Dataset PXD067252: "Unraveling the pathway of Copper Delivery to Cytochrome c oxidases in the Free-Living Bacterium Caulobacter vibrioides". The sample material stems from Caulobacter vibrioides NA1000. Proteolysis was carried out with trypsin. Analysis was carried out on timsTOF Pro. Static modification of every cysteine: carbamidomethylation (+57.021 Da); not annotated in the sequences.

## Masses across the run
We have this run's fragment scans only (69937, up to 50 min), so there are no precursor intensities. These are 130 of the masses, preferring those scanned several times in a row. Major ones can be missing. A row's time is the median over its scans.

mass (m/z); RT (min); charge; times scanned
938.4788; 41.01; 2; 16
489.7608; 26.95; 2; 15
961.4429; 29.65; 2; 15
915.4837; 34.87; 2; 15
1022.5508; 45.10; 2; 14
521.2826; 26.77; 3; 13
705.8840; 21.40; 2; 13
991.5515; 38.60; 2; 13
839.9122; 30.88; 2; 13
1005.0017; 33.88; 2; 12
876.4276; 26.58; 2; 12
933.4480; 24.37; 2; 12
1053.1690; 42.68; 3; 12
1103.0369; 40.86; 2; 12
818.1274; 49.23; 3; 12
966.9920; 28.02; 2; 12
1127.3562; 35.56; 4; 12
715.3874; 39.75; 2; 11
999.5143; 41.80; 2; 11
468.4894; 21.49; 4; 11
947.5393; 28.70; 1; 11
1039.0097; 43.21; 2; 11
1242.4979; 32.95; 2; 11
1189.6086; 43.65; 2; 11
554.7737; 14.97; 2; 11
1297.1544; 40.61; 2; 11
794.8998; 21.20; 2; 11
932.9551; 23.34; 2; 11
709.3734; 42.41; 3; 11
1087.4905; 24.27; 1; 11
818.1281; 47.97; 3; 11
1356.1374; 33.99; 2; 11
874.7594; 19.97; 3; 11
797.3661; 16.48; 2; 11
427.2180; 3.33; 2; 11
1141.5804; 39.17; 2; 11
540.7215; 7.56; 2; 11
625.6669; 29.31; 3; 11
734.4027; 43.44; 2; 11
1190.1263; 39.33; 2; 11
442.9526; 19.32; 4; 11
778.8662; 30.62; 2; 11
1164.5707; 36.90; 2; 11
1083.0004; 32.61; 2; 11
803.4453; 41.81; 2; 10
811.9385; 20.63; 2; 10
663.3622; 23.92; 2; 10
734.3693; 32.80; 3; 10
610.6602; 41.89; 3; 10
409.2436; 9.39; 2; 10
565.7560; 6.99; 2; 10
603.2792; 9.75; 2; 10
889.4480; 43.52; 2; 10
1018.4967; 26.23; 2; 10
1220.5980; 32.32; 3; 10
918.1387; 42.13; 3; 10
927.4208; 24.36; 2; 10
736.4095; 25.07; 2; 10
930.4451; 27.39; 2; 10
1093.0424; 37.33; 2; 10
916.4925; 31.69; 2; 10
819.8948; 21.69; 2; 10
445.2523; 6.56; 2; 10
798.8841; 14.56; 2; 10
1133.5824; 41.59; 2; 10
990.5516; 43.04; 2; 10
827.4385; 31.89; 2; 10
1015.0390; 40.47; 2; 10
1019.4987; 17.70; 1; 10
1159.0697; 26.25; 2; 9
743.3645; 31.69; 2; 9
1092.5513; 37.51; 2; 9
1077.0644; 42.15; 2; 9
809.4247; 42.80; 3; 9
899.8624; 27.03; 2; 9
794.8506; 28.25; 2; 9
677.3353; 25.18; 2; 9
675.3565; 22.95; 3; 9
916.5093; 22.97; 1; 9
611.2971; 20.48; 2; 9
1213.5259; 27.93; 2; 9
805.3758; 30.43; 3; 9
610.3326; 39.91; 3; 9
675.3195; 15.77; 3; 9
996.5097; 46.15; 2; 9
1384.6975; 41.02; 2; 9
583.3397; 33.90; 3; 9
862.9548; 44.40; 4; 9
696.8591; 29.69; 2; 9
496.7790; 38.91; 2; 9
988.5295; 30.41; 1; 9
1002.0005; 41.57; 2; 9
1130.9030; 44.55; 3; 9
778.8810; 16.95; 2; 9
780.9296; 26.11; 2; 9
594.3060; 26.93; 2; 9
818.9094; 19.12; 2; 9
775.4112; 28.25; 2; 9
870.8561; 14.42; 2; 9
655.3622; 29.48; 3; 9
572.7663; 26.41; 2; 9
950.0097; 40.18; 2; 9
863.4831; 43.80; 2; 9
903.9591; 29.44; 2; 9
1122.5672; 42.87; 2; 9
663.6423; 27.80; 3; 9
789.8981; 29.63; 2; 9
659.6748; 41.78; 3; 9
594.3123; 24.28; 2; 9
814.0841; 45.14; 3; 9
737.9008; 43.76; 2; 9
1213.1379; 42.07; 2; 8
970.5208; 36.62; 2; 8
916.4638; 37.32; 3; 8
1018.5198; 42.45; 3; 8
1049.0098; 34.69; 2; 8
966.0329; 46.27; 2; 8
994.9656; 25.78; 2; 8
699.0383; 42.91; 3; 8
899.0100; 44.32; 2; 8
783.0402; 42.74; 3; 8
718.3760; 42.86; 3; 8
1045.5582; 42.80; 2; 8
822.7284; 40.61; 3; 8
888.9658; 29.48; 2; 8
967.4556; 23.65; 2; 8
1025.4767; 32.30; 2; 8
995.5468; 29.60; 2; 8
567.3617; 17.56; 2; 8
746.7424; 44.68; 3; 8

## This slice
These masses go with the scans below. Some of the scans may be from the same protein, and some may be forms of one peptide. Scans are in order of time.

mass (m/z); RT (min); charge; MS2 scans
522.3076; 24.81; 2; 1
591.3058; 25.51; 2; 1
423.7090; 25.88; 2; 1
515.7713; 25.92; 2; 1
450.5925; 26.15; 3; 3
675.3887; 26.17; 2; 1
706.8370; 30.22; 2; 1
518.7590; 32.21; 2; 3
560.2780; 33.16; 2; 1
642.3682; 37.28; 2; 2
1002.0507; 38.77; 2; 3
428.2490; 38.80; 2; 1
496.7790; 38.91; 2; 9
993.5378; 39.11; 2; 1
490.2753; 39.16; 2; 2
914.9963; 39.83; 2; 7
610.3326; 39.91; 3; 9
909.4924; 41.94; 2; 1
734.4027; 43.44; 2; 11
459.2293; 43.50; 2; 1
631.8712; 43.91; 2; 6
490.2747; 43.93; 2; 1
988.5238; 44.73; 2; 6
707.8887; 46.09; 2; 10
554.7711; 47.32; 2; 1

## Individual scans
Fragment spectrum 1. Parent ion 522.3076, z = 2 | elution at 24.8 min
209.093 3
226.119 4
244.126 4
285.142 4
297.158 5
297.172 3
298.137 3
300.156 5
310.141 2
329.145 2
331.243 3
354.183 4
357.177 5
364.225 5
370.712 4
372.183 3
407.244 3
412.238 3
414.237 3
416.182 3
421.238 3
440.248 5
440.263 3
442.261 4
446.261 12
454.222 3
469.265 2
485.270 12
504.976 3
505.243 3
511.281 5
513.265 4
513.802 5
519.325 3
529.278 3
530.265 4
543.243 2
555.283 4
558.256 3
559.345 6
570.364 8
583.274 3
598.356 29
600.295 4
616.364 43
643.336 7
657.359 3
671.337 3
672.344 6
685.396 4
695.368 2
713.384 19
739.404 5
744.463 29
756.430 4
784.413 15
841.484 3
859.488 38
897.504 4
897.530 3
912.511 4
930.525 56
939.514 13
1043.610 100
Top hit: LADKGLDALK, 0.99
Source protein: Alanine dehydrogenase (CCNA_03689, A0A0H3CC84)
Identified fragments: prec = 1043.610, y9 = 930.525, y6 = 616.364, y8 = 859.488, b6 = 598.356, y7 = 744.463, b7 = 713.384, b8 = 784.413, y4 = 446.261, b5 = 485.270, a6 = 570.364, y5 = 559.345, int GLDA = 357.177, y7-NH3^2 = 364.225, b9-H2O^2 = 440.248, b3 = 300.156, y9-H2O = 912.511, b9 = 897.504, int DKGL = 414.237, y8-H2O^2 = 421.238, y8-H2O = 841.484, b7-H2O = 695.368

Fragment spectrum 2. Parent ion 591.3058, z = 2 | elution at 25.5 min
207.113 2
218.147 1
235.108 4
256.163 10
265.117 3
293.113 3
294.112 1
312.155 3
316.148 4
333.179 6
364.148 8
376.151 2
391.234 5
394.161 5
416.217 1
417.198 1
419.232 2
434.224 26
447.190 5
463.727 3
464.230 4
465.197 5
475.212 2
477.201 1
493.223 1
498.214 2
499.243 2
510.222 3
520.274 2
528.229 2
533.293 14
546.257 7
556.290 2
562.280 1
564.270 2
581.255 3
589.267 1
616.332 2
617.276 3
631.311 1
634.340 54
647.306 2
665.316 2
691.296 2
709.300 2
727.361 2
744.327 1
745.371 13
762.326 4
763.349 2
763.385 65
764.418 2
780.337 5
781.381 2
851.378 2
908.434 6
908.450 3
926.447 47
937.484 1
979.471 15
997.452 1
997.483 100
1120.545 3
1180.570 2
Top hit: AIAYETVTDAK, 0.99
Source protein: Alanine dehydrogenase (CCNA_03689, A0A0H3CC84)
Identified fragments: y9 = 997.483, y7 = 763.385, y6 = 634.340, y8 = 926.447, y4 = 434.224, y9-H2O = 979.471, y5 = 533.293, y7-H2O = 745.371, b3 = 256.163, int AYE = 364.148, y8-H2O = 908.434, y3 = 333.179, a4 = 391.234, int YET = 394.161, int AYET = 465.197, int AY = 235.108, y3-NH3 = 316.148, y8^2 = 463.727, int YE-CO = 265.117, int YE = 293.113, b4 = 419.232, y9^2 = 499.243, y6-H2O = 616.332, int YET-H2O = 376.151, int AY-CO = 207.113, y4-NH3 = 417.198, y2 = 218.147, y4-H2O = 416.217, b6-H2O = 631.311

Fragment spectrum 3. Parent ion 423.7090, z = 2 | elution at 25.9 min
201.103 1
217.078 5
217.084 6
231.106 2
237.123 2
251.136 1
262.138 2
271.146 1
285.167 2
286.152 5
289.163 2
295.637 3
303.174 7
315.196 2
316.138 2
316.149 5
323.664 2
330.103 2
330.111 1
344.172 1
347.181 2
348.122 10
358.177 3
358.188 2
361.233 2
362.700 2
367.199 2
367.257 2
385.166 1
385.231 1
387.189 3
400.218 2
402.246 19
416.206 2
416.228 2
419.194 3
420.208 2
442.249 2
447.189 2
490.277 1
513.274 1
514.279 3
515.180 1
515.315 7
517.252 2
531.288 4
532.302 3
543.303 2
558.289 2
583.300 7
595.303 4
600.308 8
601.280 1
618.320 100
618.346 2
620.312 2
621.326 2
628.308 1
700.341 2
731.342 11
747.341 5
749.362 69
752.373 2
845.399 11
Top hit: PMSEVAGR, 0.99
Source protein: Alanine dehydrogenase (CCNA_03689, A0A0H3CC84)
Identified fragments: y6 = 618.320, y7 = 749.362, y4 = 402.246, y7-H2O = 731.342, int MSE = 348.122, y6-H2O = 600.308, y3 = 303.174, int SEV = 316.149, y3-NH3 = 286.152, y5 = 531.288, int SEVA = 387.189, int MSEV = 447.189, y3-H2O = 285.167, y5-H2O = 513.274, a2 = 201.103, int MSE-H2O = 330.111

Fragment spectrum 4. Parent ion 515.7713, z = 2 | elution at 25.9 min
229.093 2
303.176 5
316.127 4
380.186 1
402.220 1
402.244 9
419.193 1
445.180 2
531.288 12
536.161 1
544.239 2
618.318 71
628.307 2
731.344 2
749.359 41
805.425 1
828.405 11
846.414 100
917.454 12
Compared with scan 3, the neutral mass is about 184.12 Da heavier. Recurring here: that scan's y3, y4, y5, y6 and y7.
Top hit: LAPMSEVAGR, 0.99
Source protein: Alanine dehydrogenase (CCNA_03689, A0A0H3CC84)
Identified fragments: y8 = 846.414, y6 = 618.318, y7 = 749.359, y5 = 531.288, y9 = 917.454, y8-H2O = 828.405, y4 = 402.244, y3 = 303.176, int PMSEV = 544.239, y7-H2O = 731.344

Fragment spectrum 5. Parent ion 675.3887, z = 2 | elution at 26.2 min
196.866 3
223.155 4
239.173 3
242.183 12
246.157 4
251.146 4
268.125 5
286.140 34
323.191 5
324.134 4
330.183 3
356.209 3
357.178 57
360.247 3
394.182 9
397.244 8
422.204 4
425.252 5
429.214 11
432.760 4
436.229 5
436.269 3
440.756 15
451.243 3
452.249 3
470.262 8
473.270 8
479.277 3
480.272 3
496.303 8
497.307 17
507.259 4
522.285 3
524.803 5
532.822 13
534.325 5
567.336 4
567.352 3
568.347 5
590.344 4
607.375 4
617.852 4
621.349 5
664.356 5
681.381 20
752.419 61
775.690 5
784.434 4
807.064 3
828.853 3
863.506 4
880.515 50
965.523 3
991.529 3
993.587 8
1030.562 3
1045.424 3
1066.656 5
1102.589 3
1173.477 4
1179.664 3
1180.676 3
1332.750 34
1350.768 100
Top hit: GLDALKANAHLAR, 0.99
Source protein: Alanine dehydrogenase (CCNA_03689, A0A0H3CC84)
Identified fragments: y7 = 752.419, b4 = 357.178, y8 = 880.515, b3 = 286.140, y6 = 681.381, y9^2 = 497.307, y8^2 = 440.756, y10^2 = 532.822, int ANAH = 394.182, y9 = 993.587, y4 = 496.303, b5 = 470.262, y6-NH3 = 664.356, int NAHL = 436.229, y2 = 246.157, y5 = 567.336, y11^2 = 590.344, b5-H2O = 452.249, y11 = 1179.664, y11 M+1 = 1180.676, b10 = 991.529, y4-NH3 = 479.277

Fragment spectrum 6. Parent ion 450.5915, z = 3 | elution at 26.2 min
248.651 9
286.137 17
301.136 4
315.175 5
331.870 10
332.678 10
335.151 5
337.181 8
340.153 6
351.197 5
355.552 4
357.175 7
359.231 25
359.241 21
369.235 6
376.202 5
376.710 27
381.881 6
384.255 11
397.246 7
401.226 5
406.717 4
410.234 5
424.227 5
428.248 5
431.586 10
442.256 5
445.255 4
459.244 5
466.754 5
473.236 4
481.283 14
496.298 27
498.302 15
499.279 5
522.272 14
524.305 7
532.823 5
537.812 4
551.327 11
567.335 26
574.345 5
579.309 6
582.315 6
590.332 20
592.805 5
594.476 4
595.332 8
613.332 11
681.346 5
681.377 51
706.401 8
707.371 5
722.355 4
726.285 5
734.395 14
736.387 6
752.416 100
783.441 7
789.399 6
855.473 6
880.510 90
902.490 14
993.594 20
Same neutral mass as scan 5, in a different charge state and at about the same time. The peaks in common include that scan's y4, y5, y6, y7, y8, y9, y10^2 and y11^2.
Top hit: GLDALKANAHLAR, 0.99
Source protein: Alanine dehydrogenase (CCNA_03689, A0A0H3CC84)
Identified fragments: y7 = 752.416, y8 = 880.510, y6 = 681.377, y4 = 496.298, y7^2 = 376.710, y5 = 567.335, y3 = 359.241, y11^2 = 590.332, y9 = 993.594, b3 = 286.137, y6-NH3^2 = 332.678, y12^3 = 431.586, y4^2 = 248.651, b4 = 357.175, y10-NH3^2 = 524.305, b8 = 783.441, int DALK = 428.248, y10^2 = 532.823

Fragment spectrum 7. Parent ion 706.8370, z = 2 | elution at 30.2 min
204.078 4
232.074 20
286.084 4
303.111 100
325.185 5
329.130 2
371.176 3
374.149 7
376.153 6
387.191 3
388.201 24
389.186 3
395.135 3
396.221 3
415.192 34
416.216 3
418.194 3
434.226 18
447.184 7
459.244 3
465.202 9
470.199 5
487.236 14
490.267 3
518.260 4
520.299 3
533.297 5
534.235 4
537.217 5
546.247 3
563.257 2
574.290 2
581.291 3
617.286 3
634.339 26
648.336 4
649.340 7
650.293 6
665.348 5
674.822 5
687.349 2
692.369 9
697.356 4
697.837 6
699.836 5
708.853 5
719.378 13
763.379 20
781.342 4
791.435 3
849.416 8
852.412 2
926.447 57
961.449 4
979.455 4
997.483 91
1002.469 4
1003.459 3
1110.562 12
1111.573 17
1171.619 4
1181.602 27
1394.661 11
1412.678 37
Relative to scan 2, this peptide measures about 231.06 Da heavier. Recurring here: that scan's y4, y5, y6, y7, y8 and y9. Moved by the same mass: that scan's b3 to 487.236 (b5 here), b4 to 650.293 (b6 here).
Top hit: CAAIAYETVTDAK, 0.99
Source protein: Alanine dehydrogenase (CCNA_03689, A0A0H3CC84)
Identified fragments: b3 = 303.111, y9 = 997.483, y8 = 926.447, prec = 1412.678, y11 = 1181.602, y6 = 634.339, y7 = 763.379, b2 = 232.074, y4 = 434.226, b5 = 487.236, y10 = 1110.562, b6 = 650.293, prec-H2O^2 = 697.837, y5 = 533.297, a2 = 204.078, b9 = 979.455, b9-H2O = 961.449, y4-H2O = 416.216

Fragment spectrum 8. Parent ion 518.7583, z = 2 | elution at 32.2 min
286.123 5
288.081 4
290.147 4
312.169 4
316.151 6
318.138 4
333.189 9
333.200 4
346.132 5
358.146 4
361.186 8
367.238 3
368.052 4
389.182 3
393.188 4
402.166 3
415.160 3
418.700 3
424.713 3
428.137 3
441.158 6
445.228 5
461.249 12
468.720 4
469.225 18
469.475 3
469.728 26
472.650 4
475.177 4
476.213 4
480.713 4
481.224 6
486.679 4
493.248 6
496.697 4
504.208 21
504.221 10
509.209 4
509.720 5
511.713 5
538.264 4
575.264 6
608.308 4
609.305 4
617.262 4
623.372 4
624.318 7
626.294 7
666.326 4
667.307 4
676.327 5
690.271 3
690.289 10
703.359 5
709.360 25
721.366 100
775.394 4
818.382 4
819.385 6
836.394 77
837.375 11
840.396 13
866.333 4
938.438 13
Top hit: SIDPYGAWK, 0.99
Source protein: Alanine dehydrogenase (CCNA_03689, A0A0H3CC84)
Identified fragments: y6 = 721.366, y7 = 836.394, y4 = 461.249, y2 = 333.189, y6^2 = 361.186, y5 = 624.318, int PYGAW = 575.264, b3 = 316.151, y7-H2O = 818.382, int PYGA = 389.182, y7^2 = 418.700

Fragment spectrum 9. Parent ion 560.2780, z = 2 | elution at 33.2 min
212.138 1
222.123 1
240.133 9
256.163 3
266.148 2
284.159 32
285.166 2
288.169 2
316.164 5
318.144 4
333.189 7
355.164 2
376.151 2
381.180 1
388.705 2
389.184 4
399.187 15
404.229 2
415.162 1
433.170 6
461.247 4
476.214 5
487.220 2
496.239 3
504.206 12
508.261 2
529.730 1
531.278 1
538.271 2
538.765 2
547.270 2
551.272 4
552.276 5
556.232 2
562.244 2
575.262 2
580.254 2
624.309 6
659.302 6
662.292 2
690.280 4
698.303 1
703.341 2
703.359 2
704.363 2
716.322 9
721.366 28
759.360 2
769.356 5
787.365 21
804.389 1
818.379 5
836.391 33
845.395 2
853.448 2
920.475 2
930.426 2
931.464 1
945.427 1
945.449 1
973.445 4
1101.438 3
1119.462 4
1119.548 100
Top hit: T(-18.01)SIDPYGAWK, 0.45 or TS(-18.01)IDPYGAWK, 0.35
Source protein: Alanine dehydrogenase (CCNA_03689, A0A0H3CC84)
Identified fragments (top candidate): prec = 1119.548, y7 = 836.391, b3 = 284.159, y6 = 721.366, b8 = 787.365, b4 = 399.187, b7 = 716.322, y2 = 333.189, y5 = 624.309, b6 = 659.302, int DPYG = 433.170, y7-H2O = 818.379, y2-NH3 = 316.164, b8-H2O = 769.356, int PYG = 318.144, int PYGA = 389.184, y4 = 461.247, b9 = 973.445, prec-H2O^2 = 551.272, a3 = 256.163, b5 = 496.239, b3-H2O = 266.148, int DPY = 376.151, a8 = 759.360, int PYGAW = 575.262, y3 = 404.229, y8-H2O = 931.464, a9 = 945.449, b4-H2O = 381.180, b7-H2O = 698.303

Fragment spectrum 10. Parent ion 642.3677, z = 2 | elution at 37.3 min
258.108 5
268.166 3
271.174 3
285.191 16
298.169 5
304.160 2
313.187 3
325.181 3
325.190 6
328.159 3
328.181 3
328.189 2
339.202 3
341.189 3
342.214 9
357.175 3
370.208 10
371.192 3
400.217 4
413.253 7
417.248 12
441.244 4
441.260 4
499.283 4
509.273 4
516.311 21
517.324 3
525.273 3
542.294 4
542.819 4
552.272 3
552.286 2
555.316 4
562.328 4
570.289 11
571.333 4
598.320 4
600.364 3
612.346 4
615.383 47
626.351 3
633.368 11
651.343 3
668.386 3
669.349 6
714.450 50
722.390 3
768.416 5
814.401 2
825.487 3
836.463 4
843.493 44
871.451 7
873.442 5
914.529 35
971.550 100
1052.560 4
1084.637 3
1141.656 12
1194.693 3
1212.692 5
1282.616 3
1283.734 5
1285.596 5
Top hit: AAGLGAEVVVLER, 0.99
Source protein: Alanine dehydrogenase (CCNA_03689, A0A0H3CC84)
Identified fragments: y9 = 971.550, y6 = 714.450, y5 = 615.383, y7 = 843.493, y8 = 914.529, y4 = 516.311, a4 = 285.191, y3 = 417.248, y11 = 1141.656, prec-H2O^2 = 633.368, b7 = 570.289, b5 = 370.208, a5 = 342.214, a6 = 413.253, b8 = 669.349, int GAE = 258.108, b9 = 768.416, y12 = 1212.692, prec = 1283.734, y4-NH3 = 499.283, y3-NH3 = 400.217, a7 = 542.294, y10^2 = 542.819, b6 = 441.244, y11^2 = 571.333, y11-H2O^2 = 562.328, b4 = 313.187, b8-H2O = 651.343, y10 = 1084.637, y7-H2O = 825.487, int GAEV = 357.175, y12-H2O = 1194.693, int LGAE = 371.192, b7-H2O = 552.272, y2 = 304.160

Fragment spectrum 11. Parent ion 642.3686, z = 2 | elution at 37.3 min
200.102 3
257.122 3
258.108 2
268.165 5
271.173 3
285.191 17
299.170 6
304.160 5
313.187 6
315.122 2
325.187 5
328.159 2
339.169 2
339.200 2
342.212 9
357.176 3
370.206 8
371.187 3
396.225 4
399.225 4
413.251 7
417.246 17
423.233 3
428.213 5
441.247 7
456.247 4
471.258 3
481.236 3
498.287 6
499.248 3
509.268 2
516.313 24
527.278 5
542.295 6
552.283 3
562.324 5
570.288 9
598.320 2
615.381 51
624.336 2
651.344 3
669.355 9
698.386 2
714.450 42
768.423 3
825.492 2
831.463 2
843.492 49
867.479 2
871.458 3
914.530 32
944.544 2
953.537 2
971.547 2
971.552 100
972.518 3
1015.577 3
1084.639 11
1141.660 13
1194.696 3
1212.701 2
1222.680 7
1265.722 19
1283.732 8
The same precursor as scan 10 and at about the same time. Shared peaks include that scan's y5, y6, y7, y8, y9, y10, y11 and y12.
Top hit: AAGLGAEVVVLER, 0.99
Source protein: Alanine dehydrogenase (CCNA_03689, A0A0H3CC84)
Identified fragments: y9 = 971.552, y5 = 615.381, y7 = 843.492, y6 = 714.450, y8 = 914.530, y4 = 516.313, a4 = 285.191, y3 = 417.246, y11 = 1141.660, y10 = 1084.639, b7 = 570.288, a5 = 342.212, b8 = 669.355, prec = 1283.732, b5 = 370.206, b6 = 441.247, a6 = 413.251, b4 = 313.187, int AGLG = 299.170, a7 = 542.295, y2 = 304.160, y11-H2O^2 = 562.324, int AEVV = 399.225, b9 = 768.423, b7-H2O = 552.283, int GAEV = 357.176, b3 = 200.102, b6-H2O = 423.233, b8-H2O = 651.344, y9-H2O = 953.537, y12 = 1212.701, int GAE = 258.108

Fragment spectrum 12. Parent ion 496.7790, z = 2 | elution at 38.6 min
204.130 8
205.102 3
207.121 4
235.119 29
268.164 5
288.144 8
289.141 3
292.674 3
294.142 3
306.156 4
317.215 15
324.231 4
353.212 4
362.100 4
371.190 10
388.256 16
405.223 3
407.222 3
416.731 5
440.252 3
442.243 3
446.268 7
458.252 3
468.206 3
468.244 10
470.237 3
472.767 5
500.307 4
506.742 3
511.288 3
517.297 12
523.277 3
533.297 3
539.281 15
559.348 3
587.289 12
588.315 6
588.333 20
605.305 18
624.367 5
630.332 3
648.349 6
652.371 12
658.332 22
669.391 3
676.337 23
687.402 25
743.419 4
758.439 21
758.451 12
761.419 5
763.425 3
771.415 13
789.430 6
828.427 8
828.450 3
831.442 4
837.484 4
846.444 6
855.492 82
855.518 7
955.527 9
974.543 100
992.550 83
Top hit: HPAVAEALGK, 0.99
Source protein: Alanine dehydrogenase (CCNA_03689, A0A0H3CC84)
Identified fragments: prec = 992.550, y9 = 855.492, b2 = 235.119, y7 = 687.402, b7 = 676.337, b7-H2O = 658.332, y8 = 758.439, y6 = 588.333, b6 = 605.305, y4 = 388.256, int PAVAEA = 539.281, y3 = 317.215, b8-H2O = 771.415, y5 = 517.297, b6-H2O = 587.289, int PAVAE = 468.244, int AVAE = 371.190, y2 = 204.130, b3-H2O = 288.144, b9-H2O = 828.427, b8 = 789.430, a7 = 648.349, b9 = 846.444, int PAV = 268.164, a2 = 207.121, y9-H2O = 837.484, b3 = 306.156, b5-H2O = 458.252, b4 = 405.223, y7-H2O = 669.391

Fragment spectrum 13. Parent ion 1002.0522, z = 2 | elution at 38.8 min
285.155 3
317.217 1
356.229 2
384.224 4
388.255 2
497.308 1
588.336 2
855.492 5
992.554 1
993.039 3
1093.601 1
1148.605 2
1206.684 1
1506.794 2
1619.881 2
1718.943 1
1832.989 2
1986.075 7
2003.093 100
Against scan 12, this peptide measures about 1010.55 Da heavier. The peaks in common include scan 12's y3, y4, y6 and y9.
Top hit: GLNVLNGELTHPAVAEALGK, 0.99
Source protein: Alanine dehydrogenase (CCNA_03689, A0A0H3CC84)
Identified fragments: prec = 2003.093, y9 = 855.492, b4 = 384.224, prec-H2O^2 = 993.039, b3 = 285.155, y16 = 1619.881, y15 = 1506.794, a4 = 356.229, y4 = 388.255, y18 = 1832.989, b11 = 1148.605, y6 = 588.336, y11 = 1093.601, b5 = 497.308, y17 = 1718.943, y3 = 317.217, y12 = 1206.684, y10 = 992.554

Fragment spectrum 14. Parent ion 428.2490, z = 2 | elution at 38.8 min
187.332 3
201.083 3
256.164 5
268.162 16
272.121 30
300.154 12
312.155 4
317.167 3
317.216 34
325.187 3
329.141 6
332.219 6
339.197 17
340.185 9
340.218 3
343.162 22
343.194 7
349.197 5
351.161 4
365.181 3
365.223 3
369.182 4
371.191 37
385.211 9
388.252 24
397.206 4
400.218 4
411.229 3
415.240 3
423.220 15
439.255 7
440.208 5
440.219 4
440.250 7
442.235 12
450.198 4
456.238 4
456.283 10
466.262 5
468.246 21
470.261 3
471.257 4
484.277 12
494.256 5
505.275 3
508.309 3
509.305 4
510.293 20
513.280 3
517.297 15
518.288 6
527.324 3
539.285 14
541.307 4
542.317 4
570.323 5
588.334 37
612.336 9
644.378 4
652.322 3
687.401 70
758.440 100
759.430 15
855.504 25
Relative to scan 12, the neutral mass is about 137.06 Da lighter. Recurring here: that scan's y3, y4, y5, y6, y7 and y8. Shifted by that mass: that scan's b4 to 268.162 (b3 here), b6 to 468.246 (b5 here), b7 to 539.285 (b6 here).
Top hit: PAVAEALGK, 0.99
Source protein: Alanine dehydrogenase (CCNA_03689, A0A0H3CC84)
Identified fragments: y8 = 758.440, y7 = 687.401, int AVAE = 371.191, y6 = 588.334, y3 = 317.216, int AEA = 272.121, y4 = 388.252, b5 = 468.246, b4 = 339.197, b3 = 268.162, y5 = 517.297, b6 = 539.285, int VAE = 300.154, a5 = 440.250, y6-H2O = 570.323

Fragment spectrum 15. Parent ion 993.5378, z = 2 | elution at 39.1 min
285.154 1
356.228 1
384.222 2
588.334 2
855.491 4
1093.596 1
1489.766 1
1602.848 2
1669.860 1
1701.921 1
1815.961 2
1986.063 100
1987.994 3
Top hit: GLNVLN(-17.03)GELTHPAVAEALGK, 0.35
Source protein: Alanine dehydrogenase (CCNA_03689, A0A0H3CC84), if the peptide is right
Identified fragments: prec = 1986.063, y9 = 855.491, y6 = 588.334, y18 = 1815.961, b4 = 384.222, y16 = 1602.848, b3 = 285.154, y11 = 1093.596, b17 = 1669.860, y15 = 1489.766, a4 = 356.228, y17 = 1701.921

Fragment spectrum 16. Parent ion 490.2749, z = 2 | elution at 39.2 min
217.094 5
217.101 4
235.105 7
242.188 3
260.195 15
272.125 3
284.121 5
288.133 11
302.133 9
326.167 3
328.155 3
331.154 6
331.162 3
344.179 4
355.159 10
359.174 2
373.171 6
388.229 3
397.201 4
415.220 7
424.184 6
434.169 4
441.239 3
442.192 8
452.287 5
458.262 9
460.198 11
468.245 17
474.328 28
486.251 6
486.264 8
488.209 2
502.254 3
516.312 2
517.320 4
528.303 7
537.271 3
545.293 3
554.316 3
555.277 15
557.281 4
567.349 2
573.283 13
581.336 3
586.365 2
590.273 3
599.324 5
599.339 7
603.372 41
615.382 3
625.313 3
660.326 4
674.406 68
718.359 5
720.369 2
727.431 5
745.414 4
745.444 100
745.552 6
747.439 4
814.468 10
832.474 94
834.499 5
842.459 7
Top hit: FSAAETLLK, 0.99
Source protein: Alanine dehydrogenase (CCNA_03689, A0A0H3CC84)
Identified fragments: y7 = 745.444, y8 = 832.474, y6 = 674.406, y5 = 603.372, y4 = 474.328, y2 = 260.195, b3-H2O = 288.133, y8-H2O = 814.468, int AET = 302.133, int AETL = 415.220, b2 = 235.105, int AAET = 373.171, y7-H2O = 727.431, b2-H2O = 217.094, int AET-H2O = 284.121, int ETL = 344.179, int AAE = 272.125, y2-H2O = 242.188, b4-H2O = 359.174, b5-H2O = 488.209

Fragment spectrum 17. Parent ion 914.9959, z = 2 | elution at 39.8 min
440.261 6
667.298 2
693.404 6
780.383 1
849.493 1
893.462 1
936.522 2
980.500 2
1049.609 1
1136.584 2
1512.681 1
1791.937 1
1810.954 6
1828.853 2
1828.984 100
Top hit: HNGGMGLLLSGVPGVPPAR, 0.90
Source protein: Alanine dehydrogenase (CCNA_03689, A0A0H3CC84)
Identified fragments: prec = 1828.984, y4 = 440.261, y7 = 693.404, b12 = 1136.584, b7 = 667.298, y10 = 936.522, b10 = 980.500, b8 = 780.383, y11 = 1049.609, b9 = 893.462, y9 = 849.493

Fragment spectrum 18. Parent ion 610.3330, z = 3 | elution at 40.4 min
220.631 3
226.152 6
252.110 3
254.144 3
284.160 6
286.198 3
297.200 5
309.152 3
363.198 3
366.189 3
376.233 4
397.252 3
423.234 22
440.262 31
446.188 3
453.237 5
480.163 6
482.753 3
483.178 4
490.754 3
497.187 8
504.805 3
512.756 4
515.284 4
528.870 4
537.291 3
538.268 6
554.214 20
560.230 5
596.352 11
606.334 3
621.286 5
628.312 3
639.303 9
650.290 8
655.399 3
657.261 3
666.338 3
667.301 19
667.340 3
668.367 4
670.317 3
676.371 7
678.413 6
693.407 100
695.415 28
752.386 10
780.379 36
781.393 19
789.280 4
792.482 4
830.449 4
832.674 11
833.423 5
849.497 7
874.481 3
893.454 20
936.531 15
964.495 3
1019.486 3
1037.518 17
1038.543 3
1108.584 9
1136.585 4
Same neutral mass as scan 17, at another charge. Shared peaks include scan 17's b7, b8, b9, b12, y4, y7, y9 and y10.
Top hit: HNGGMGLLLSGVPGVPPAR, 0.99
Source protein: Alanine dehydrogenase (CCNA_03689, A0A0H3CC84)
Identified fragments: y7 = 693.407, b8 = 780.379, y4 = 440.262, y4-NH3 = 423.234, b9 = 893.454, b6 = 554.214, b7 = 667.301, b11 = 1037.518, y10 = 936.531, y6 = 596.352, a8 = 752.386, a7 = 639.303, b5 = 497.187, y9 = 849.497, y7-NH3 = 676.371, b5-NH3 = 480.163, y8 = 792.482, b12 = 1136.585, y4^2 = 220.631, b2 = 252.110, b10^2 = 490.754

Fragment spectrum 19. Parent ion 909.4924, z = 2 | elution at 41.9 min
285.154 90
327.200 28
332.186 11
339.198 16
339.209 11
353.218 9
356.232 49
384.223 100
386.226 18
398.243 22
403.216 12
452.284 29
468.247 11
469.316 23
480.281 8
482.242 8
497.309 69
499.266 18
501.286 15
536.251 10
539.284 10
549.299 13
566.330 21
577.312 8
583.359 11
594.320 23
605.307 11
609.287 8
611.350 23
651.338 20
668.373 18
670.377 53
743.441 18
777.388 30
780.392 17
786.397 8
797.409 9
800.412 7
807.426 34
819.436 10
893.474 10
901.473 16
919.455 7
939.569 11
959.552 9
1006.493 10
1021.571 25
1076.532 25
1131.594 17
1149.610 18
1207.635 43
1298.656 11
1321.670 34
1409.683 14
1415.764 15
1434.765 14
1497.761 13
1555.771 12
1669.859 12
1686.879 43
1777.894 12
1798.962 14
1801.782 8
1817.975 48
Compared with scan 13, the neutral mass is about 185.12 Da lighter. The peaks in common include that scan's b3, b4 and b5. Shifted by that mass: that scan's y6 to 403.216 (y4 here), y9 to 670.377 (y7 here), y10 to 807.426 (y8 here), y12 to 1021.571 (y10 here), y15 to 1321.670 (y13 here).
Top hit: GLNVLNGELTHPAVAEAL, 0.99
Source protein: Alanine dehydrogenase (CCNA_03689, A0A0H3CC84)
Identified fragments: b4 = 384.223, b3 = 285.154, b5 = 497.309, y7 = 670.377, a4 = 356.232, prec = 1817.975, y12 = 1207.635, b17 = 1686.879, y13 = 1321.670, y8 = 807.426, int LNV = 327.200, y10 = 1021.571, a5 = 469.316, b6 = 611.350, b6-NH3 = 594.320, b7-NH3 = 651.338, b7 = 668.373, b11-NH3 = 1131.594, b8-NH3 = 780.392, b14 = 1415.764, y14 = 1434.765, y4 = 403.216, b17-NH3 = 1669.859, int PAVAE = 468.247, a6 = 583.359, y3 = 332.186, int PAVAEA = 539.284, b9-NH3 = 893.474, b8 = 797.409, b5-NH3 = 480.281

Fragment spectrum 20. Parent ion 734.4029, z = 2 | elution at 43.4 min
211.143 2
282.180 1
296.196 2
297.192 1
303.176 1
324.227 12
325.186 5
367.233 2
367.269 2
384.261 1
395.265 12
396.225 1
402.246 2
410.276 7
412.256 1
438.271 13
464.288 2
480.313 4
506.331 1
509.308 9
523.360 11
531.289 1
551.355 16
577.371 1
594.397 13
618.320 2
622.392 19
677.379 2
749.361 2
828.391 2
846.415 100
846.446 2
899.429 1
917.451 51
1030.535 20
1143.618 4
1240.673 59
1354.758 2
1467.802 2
Relative to scan 4, the neutral mass is about 437.26 Da heavier. Recurring here: scan 4's y3, y4, y5, y6, y7, y8 and y9.
Top hit: GGLPLLAPMSEVAGR, 0.99
Source protein: Alanine dehydrogenase (CCNA_03689, A0A0H3CC84)
Identified fragments: y8 = 846.415, y12 = 1240.673, y9 = 917.451, y10 = 1030.535, b7 = 622.392, b6 = 551.355, a7 = 594.397, b5 = 438.271, int PLLA = 395.265, int LPL = 324.227, a6 = 523.360, a5 = 410.276, b4 = 325.186, y11 = 1143.618, int LP = 211.143, y7 = 749.361, y6 = 618.320, y4 = 402.246, prec = 1467.802, y13^2 = 677.379, y3 = 303.176, a4 = 297.192, int LAP = 282.180, y5 = 531.289

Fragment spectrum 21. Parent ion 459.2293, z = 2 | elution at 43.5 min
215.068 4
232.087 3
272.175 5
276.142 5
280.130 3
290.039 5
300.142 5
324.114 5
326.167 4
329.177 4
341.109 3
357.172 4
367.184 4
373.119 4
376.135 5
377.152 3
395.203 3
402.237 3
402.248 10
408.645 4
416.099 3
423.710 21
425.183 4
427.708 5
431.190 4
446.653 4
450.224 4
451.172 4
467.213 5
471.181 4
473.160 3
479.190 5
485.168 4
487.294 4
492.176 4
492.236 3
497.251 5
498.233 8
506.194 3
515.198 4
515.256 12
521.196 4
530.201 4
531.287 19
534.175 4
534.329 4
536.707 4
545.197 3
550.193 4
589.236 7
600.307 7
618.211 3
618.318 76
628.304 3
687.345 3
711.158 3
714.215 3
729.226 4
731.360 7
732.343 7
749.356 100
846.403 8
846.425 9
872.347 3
Compared with scan 3, the neutral mass is about 71.04 Da heavier. Shared peaks include scan 3's y4, y5, y6 and y7.
Top hit: APMSEVAGR, 0.99
Source protein: Alanine dehydrogenase (CCNA_03689, A0A0H3CC84)
Identified fragments: y7 = 749.356, y6 = 618.318, y8^2 = 423.710, y5 = 531.287, y4 = 402.248, y8 = 846.403, y7-H2O = 731.360, y6-H2O = 600.307, y7-NH3 = 732.343, b3 = 300.142, prec-H2O^2 = 450.224

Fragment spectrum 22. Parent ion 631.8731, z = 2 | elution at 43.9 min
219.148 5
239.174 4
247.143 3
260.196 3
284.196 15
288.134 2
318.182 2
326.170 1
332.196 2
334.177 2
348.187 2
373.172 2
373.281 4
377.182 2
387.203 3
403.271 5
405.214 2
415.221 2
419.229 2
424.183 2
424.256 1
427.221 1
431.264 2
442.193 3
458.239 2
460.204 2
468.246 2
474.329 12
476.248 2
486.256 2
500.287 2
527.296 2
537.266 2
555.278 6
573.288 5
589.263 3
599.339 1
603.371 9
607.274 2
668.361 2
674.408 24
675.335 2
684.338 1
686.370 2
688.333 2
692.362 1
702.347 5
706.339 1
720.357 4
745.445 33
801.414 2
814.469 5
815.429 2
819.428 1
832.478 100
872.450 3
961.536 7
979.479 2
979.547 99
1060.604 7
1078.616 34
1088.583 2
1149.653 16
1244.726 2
Against scan 16, this peptide measures about 283.20 Da heavier. Shared peaks include scan 16's y2, y4, y5, y6, y7 and y8.
Top hit: IAVFSAAETLLK, 0.99
Source protein: Alanine dehydrogenase (CCNA_03689, A0A0H3CC84)
Identified fragments: y8 = 832.478, y9 = 979.547, y10 = 1078.616, y7 = 745.445, y6 = 674.408, y11 = 1149.653, b3 = 284.196, y4 = 474.329, y5 = 603.371, y9-H2O = 961.536, y10-H2O = 1060.604, y8-H2O = 814.469, int VF-CO = 219.148, a4 = 403.271, y3 = 373.281, y2 = 260.196, int VF = 247.143, b9-H2O = 872.450, int AVFS = 405.214, b5-H2O = 500.287, int VFS = 334.177, b4 = 431.264, int AVF = 318.182, int FSAA = 377.182, int AETL = 415.221, int AAET = 373.172

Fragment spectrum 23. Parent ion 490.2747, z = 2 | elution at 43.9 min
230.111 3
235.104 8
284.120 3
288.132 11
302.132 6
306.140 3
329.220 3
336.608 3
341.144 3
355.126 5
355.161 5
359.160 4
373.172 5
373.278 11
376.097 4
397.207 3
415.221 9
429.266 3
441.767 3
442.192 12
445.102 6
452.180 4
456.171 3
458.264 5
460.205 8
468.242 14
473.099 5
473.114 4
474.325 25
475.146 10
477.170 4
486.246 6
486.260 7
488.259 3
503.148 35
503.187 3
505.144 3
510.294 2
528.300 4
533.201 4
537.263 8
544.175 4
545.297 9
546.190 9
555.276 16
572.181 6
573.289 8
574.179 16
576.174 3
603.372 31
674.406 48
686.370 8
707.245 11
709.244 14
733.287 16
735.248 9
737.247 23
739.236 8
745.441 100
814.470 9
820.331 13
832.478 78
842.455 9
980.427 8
Same precursor as scan 16, but 5 min later. Shared peaks include that scan's b2, y4, y5, y6, y7 and y8.
Top hit: FSAAETLLK, 0.99
Source protein: Alanine dehydrogenase (CCNA_03689, A0A0H3CC84)
Identified fragments: y7 = 745.441, y8 = 832.478, y6 = 674.406, y5 = 603.372, y4 = 474.325, y3 = 373.278, b3-H2O = 288.132, y8-H2O = 814.470, b2 = 235.104, int AET = 302.132, int AAET = 373.172, int AET-H2O = 284.120, b3 = 306.140, int SAA = 230.111

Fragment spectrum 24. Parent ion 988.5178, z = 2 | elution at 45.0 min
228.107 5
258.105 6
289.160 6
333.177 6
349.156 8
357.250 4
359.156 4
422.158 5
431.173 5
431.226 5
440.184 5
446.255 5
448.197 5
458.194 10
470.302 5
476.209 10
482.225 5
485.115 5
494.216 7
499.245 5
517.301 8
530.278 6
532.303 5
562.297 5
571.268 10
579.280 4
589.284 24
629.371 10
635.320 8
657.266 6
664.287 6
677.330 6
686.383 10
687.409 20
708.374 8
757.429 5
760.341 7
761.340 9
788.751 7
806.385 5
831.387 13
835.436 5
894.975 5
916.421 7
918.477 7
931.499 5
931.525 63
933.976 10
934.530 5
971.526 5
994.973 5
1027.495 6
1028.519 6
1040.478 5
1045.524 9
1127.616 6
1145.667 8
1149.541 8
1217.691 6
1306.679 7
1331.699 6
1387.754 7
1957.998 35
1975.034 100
Top hit: TSSEALGNATLPFGLALADK, 0.90
Source protein: Alanine dehydrogenase (CCNA_03689, A0A0H3CC84)
Identified fragments: y9 = 931.525, b6 = 589.284, y7 = 687.409, b9 = 831.387, b6-H2O = 571.268, b5-H2O = 458.194, b11 = 1045.524, y5 = 517.301, y11 = 1145.667, b8 = 760.341, y14 = 1387.754, y3 = 333.177, b11-H2O = 1027.495, b3-H2O = 258.105, y4 = 446.255

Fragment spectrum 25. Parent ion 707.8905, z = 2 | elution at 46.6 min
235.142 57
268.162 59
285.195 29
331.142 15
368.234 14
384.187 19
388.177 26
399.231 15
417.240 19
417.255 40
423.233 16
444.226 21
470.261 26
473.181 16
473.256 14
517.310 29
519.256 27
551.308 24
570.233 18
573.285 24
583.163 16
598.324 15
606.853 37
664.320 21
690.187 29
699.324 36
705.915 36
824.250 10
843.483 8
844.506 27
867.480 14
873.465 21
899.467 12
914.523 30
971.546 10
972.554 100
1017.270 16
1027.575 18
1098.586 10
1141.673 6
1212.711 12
Against scan 11, this peptide measures about 131.04 Da heavier. Shared peaks include scan 11's y3, y7, y8, y9, y11 and y12. Moved by the same mass: scan 11's b3 to 331.142 (b4 here), b4 to 444.226 (b5 here), b9 to 899.467 (b10 here).
Top hit: MAAGLGAEVVVLER, 0.99
Source protein: Alanine dehydrogenase (CCNA_03689, A0A0H3CC84)
Identified fragments: y12^2 = 606.853, y8 = 914.523, b5 = 444.226, y3 = 417.240, b4 = 331.142, y3-H2O = 399.231, y12 = 1212.711, b10 = 899.467, y9 = 971.546, y7 = 843.483, y11 = 1141.673

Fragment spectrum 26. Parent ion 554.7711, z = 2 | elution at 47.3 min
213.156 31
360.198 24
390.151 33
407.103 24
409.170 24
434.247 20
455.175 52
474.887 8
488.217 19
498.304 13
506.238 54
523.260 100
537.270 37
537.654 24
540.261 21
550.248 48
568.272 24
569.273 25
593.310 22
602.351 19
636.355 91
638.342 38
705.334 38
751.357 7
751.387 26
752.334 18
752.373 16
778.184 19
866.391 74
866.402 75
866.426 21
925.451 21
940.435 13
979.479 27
Top hit: ELDDLYQGR, 0.90
Source protein: Alanine dehydrogenase (CCNA_03689, A0A0H3CC84)
Identified fragments: y4 = 523.260, y5 = 636.355, y7 = 866.402, y4-NH3 = 506.238, b4-H2O = 455.175, y8 = 979.479, y6 = 751.387, y3 = 360.198, b5-H2O = 568.272

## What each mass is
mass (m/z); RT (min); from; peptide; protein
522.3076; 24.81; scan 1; LADKGLDALK; Alanine dehydrogenase (A0A0H3CC84)
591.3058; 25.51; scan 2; AIAYETVTDAK; Alanine dehydrogenase (A0A0H3CC84)
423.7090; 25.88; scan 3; PMSEVAGR; Alanine dehydrogenase (A0A0H3CC84)
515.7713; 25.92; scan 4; LAPMSEVAGR; Alanine dehydrogenase (A0A0H3CC84)
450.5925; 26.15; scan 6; GLDALKANAHLAR; Alanine dehydrogenase (A0A0H3CC84)
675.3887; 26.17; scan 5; GLDALKANAHLAR; Alanine dehydrogenase (A0A0H3CC84)
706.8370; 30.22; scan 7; CAAIAYETVTDAK; Alanine dehydrogenase (A0A0H3CC84)
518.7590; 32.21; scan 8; SIDPYGAWK; Alanine dehydrogenase (A0A0H3CC84)
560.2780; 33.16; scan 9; T(-18.01)SIDPYGAWK (site uncertain); Alanine dehydrogenase (A0A0H3CC84)
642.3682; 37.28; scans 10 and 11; AAGLGAEVVVLER; Alanine dehydrogenase (A0A0H3CC84)
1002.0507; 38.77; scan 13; GLNVLNGELTHPAVAEALGK; Alanine dehydrogenase (A0A0H3CC84)
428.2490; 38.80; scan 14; PAVAEALGK; Alanine dehydrogenase (A0A0H3CC84)
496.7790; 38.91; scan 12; HPAVAEALGK; Alanine dehydrogenase (A0A0H3CC84)
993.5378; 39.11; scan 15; GLNVLN(-17.03)GELTHPAVAEALGK (only a guess); Alanine dehydrogenase (A0A0H3CC84), if the peptide is right
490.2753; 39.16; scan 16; FSAAETLLK; Alanine dehydrogenase (A0A0H3CC84)
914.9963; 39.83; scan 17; HNGGMGLLLSGVPGVPPAR; Alanine dehydrogenase (A0A0H3CC84)
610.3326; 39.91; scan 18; HNGGMGLLLSGVPGVPPAR; Alanine dehydrogenase (A0A0H3CC84)
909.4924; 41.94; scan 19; GLNVLNGELTHPAVAEAL; Alanine dehydrogenase (A0A0H3CC84)
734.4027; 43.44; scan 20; GGLPLLAPMSEVAGR; Alanine dehydrogenase (A0A0H3CC84)
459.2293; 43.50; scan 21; APMSEVAGR; Alanine dehydrogenase (A0A0H3CC84)
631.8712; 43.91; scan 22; IAVFSAAETLLK; Alanine dehydrogenase (A0A0H3CC84)
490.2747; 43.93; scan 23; FSAAETLLK; Alanine dehydrogenase (A0A0H3CC84)
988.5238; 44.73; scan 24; TSSEALGNATLPFGLALADK; Alanine dehydrogenase (A0A0H3CC84)
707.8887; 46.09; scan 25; MAAGLGAEVVVLER; Alanine dehydrogenase (A0A0H3CC84)
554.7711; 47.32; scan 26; ELDDLYQGR; Alanine dehydrogenase (A0A0H3CC84)

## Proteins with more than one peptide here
- Scans 1, 2, 3, 4, 5, 6, 7, 8, 9, 10, 11, 12, 13, 14, 16, 17, 18, 19, 20, 21, 22, 23, 24, 25 and 26: 21 peptides of Alanine dehydrogenase (CCNA_03689, A0A0H3CC84). These scans cover residues 112-170, 186-199, 206-214 and 308-370 of its 370 residues. Scan 15 may belong here too.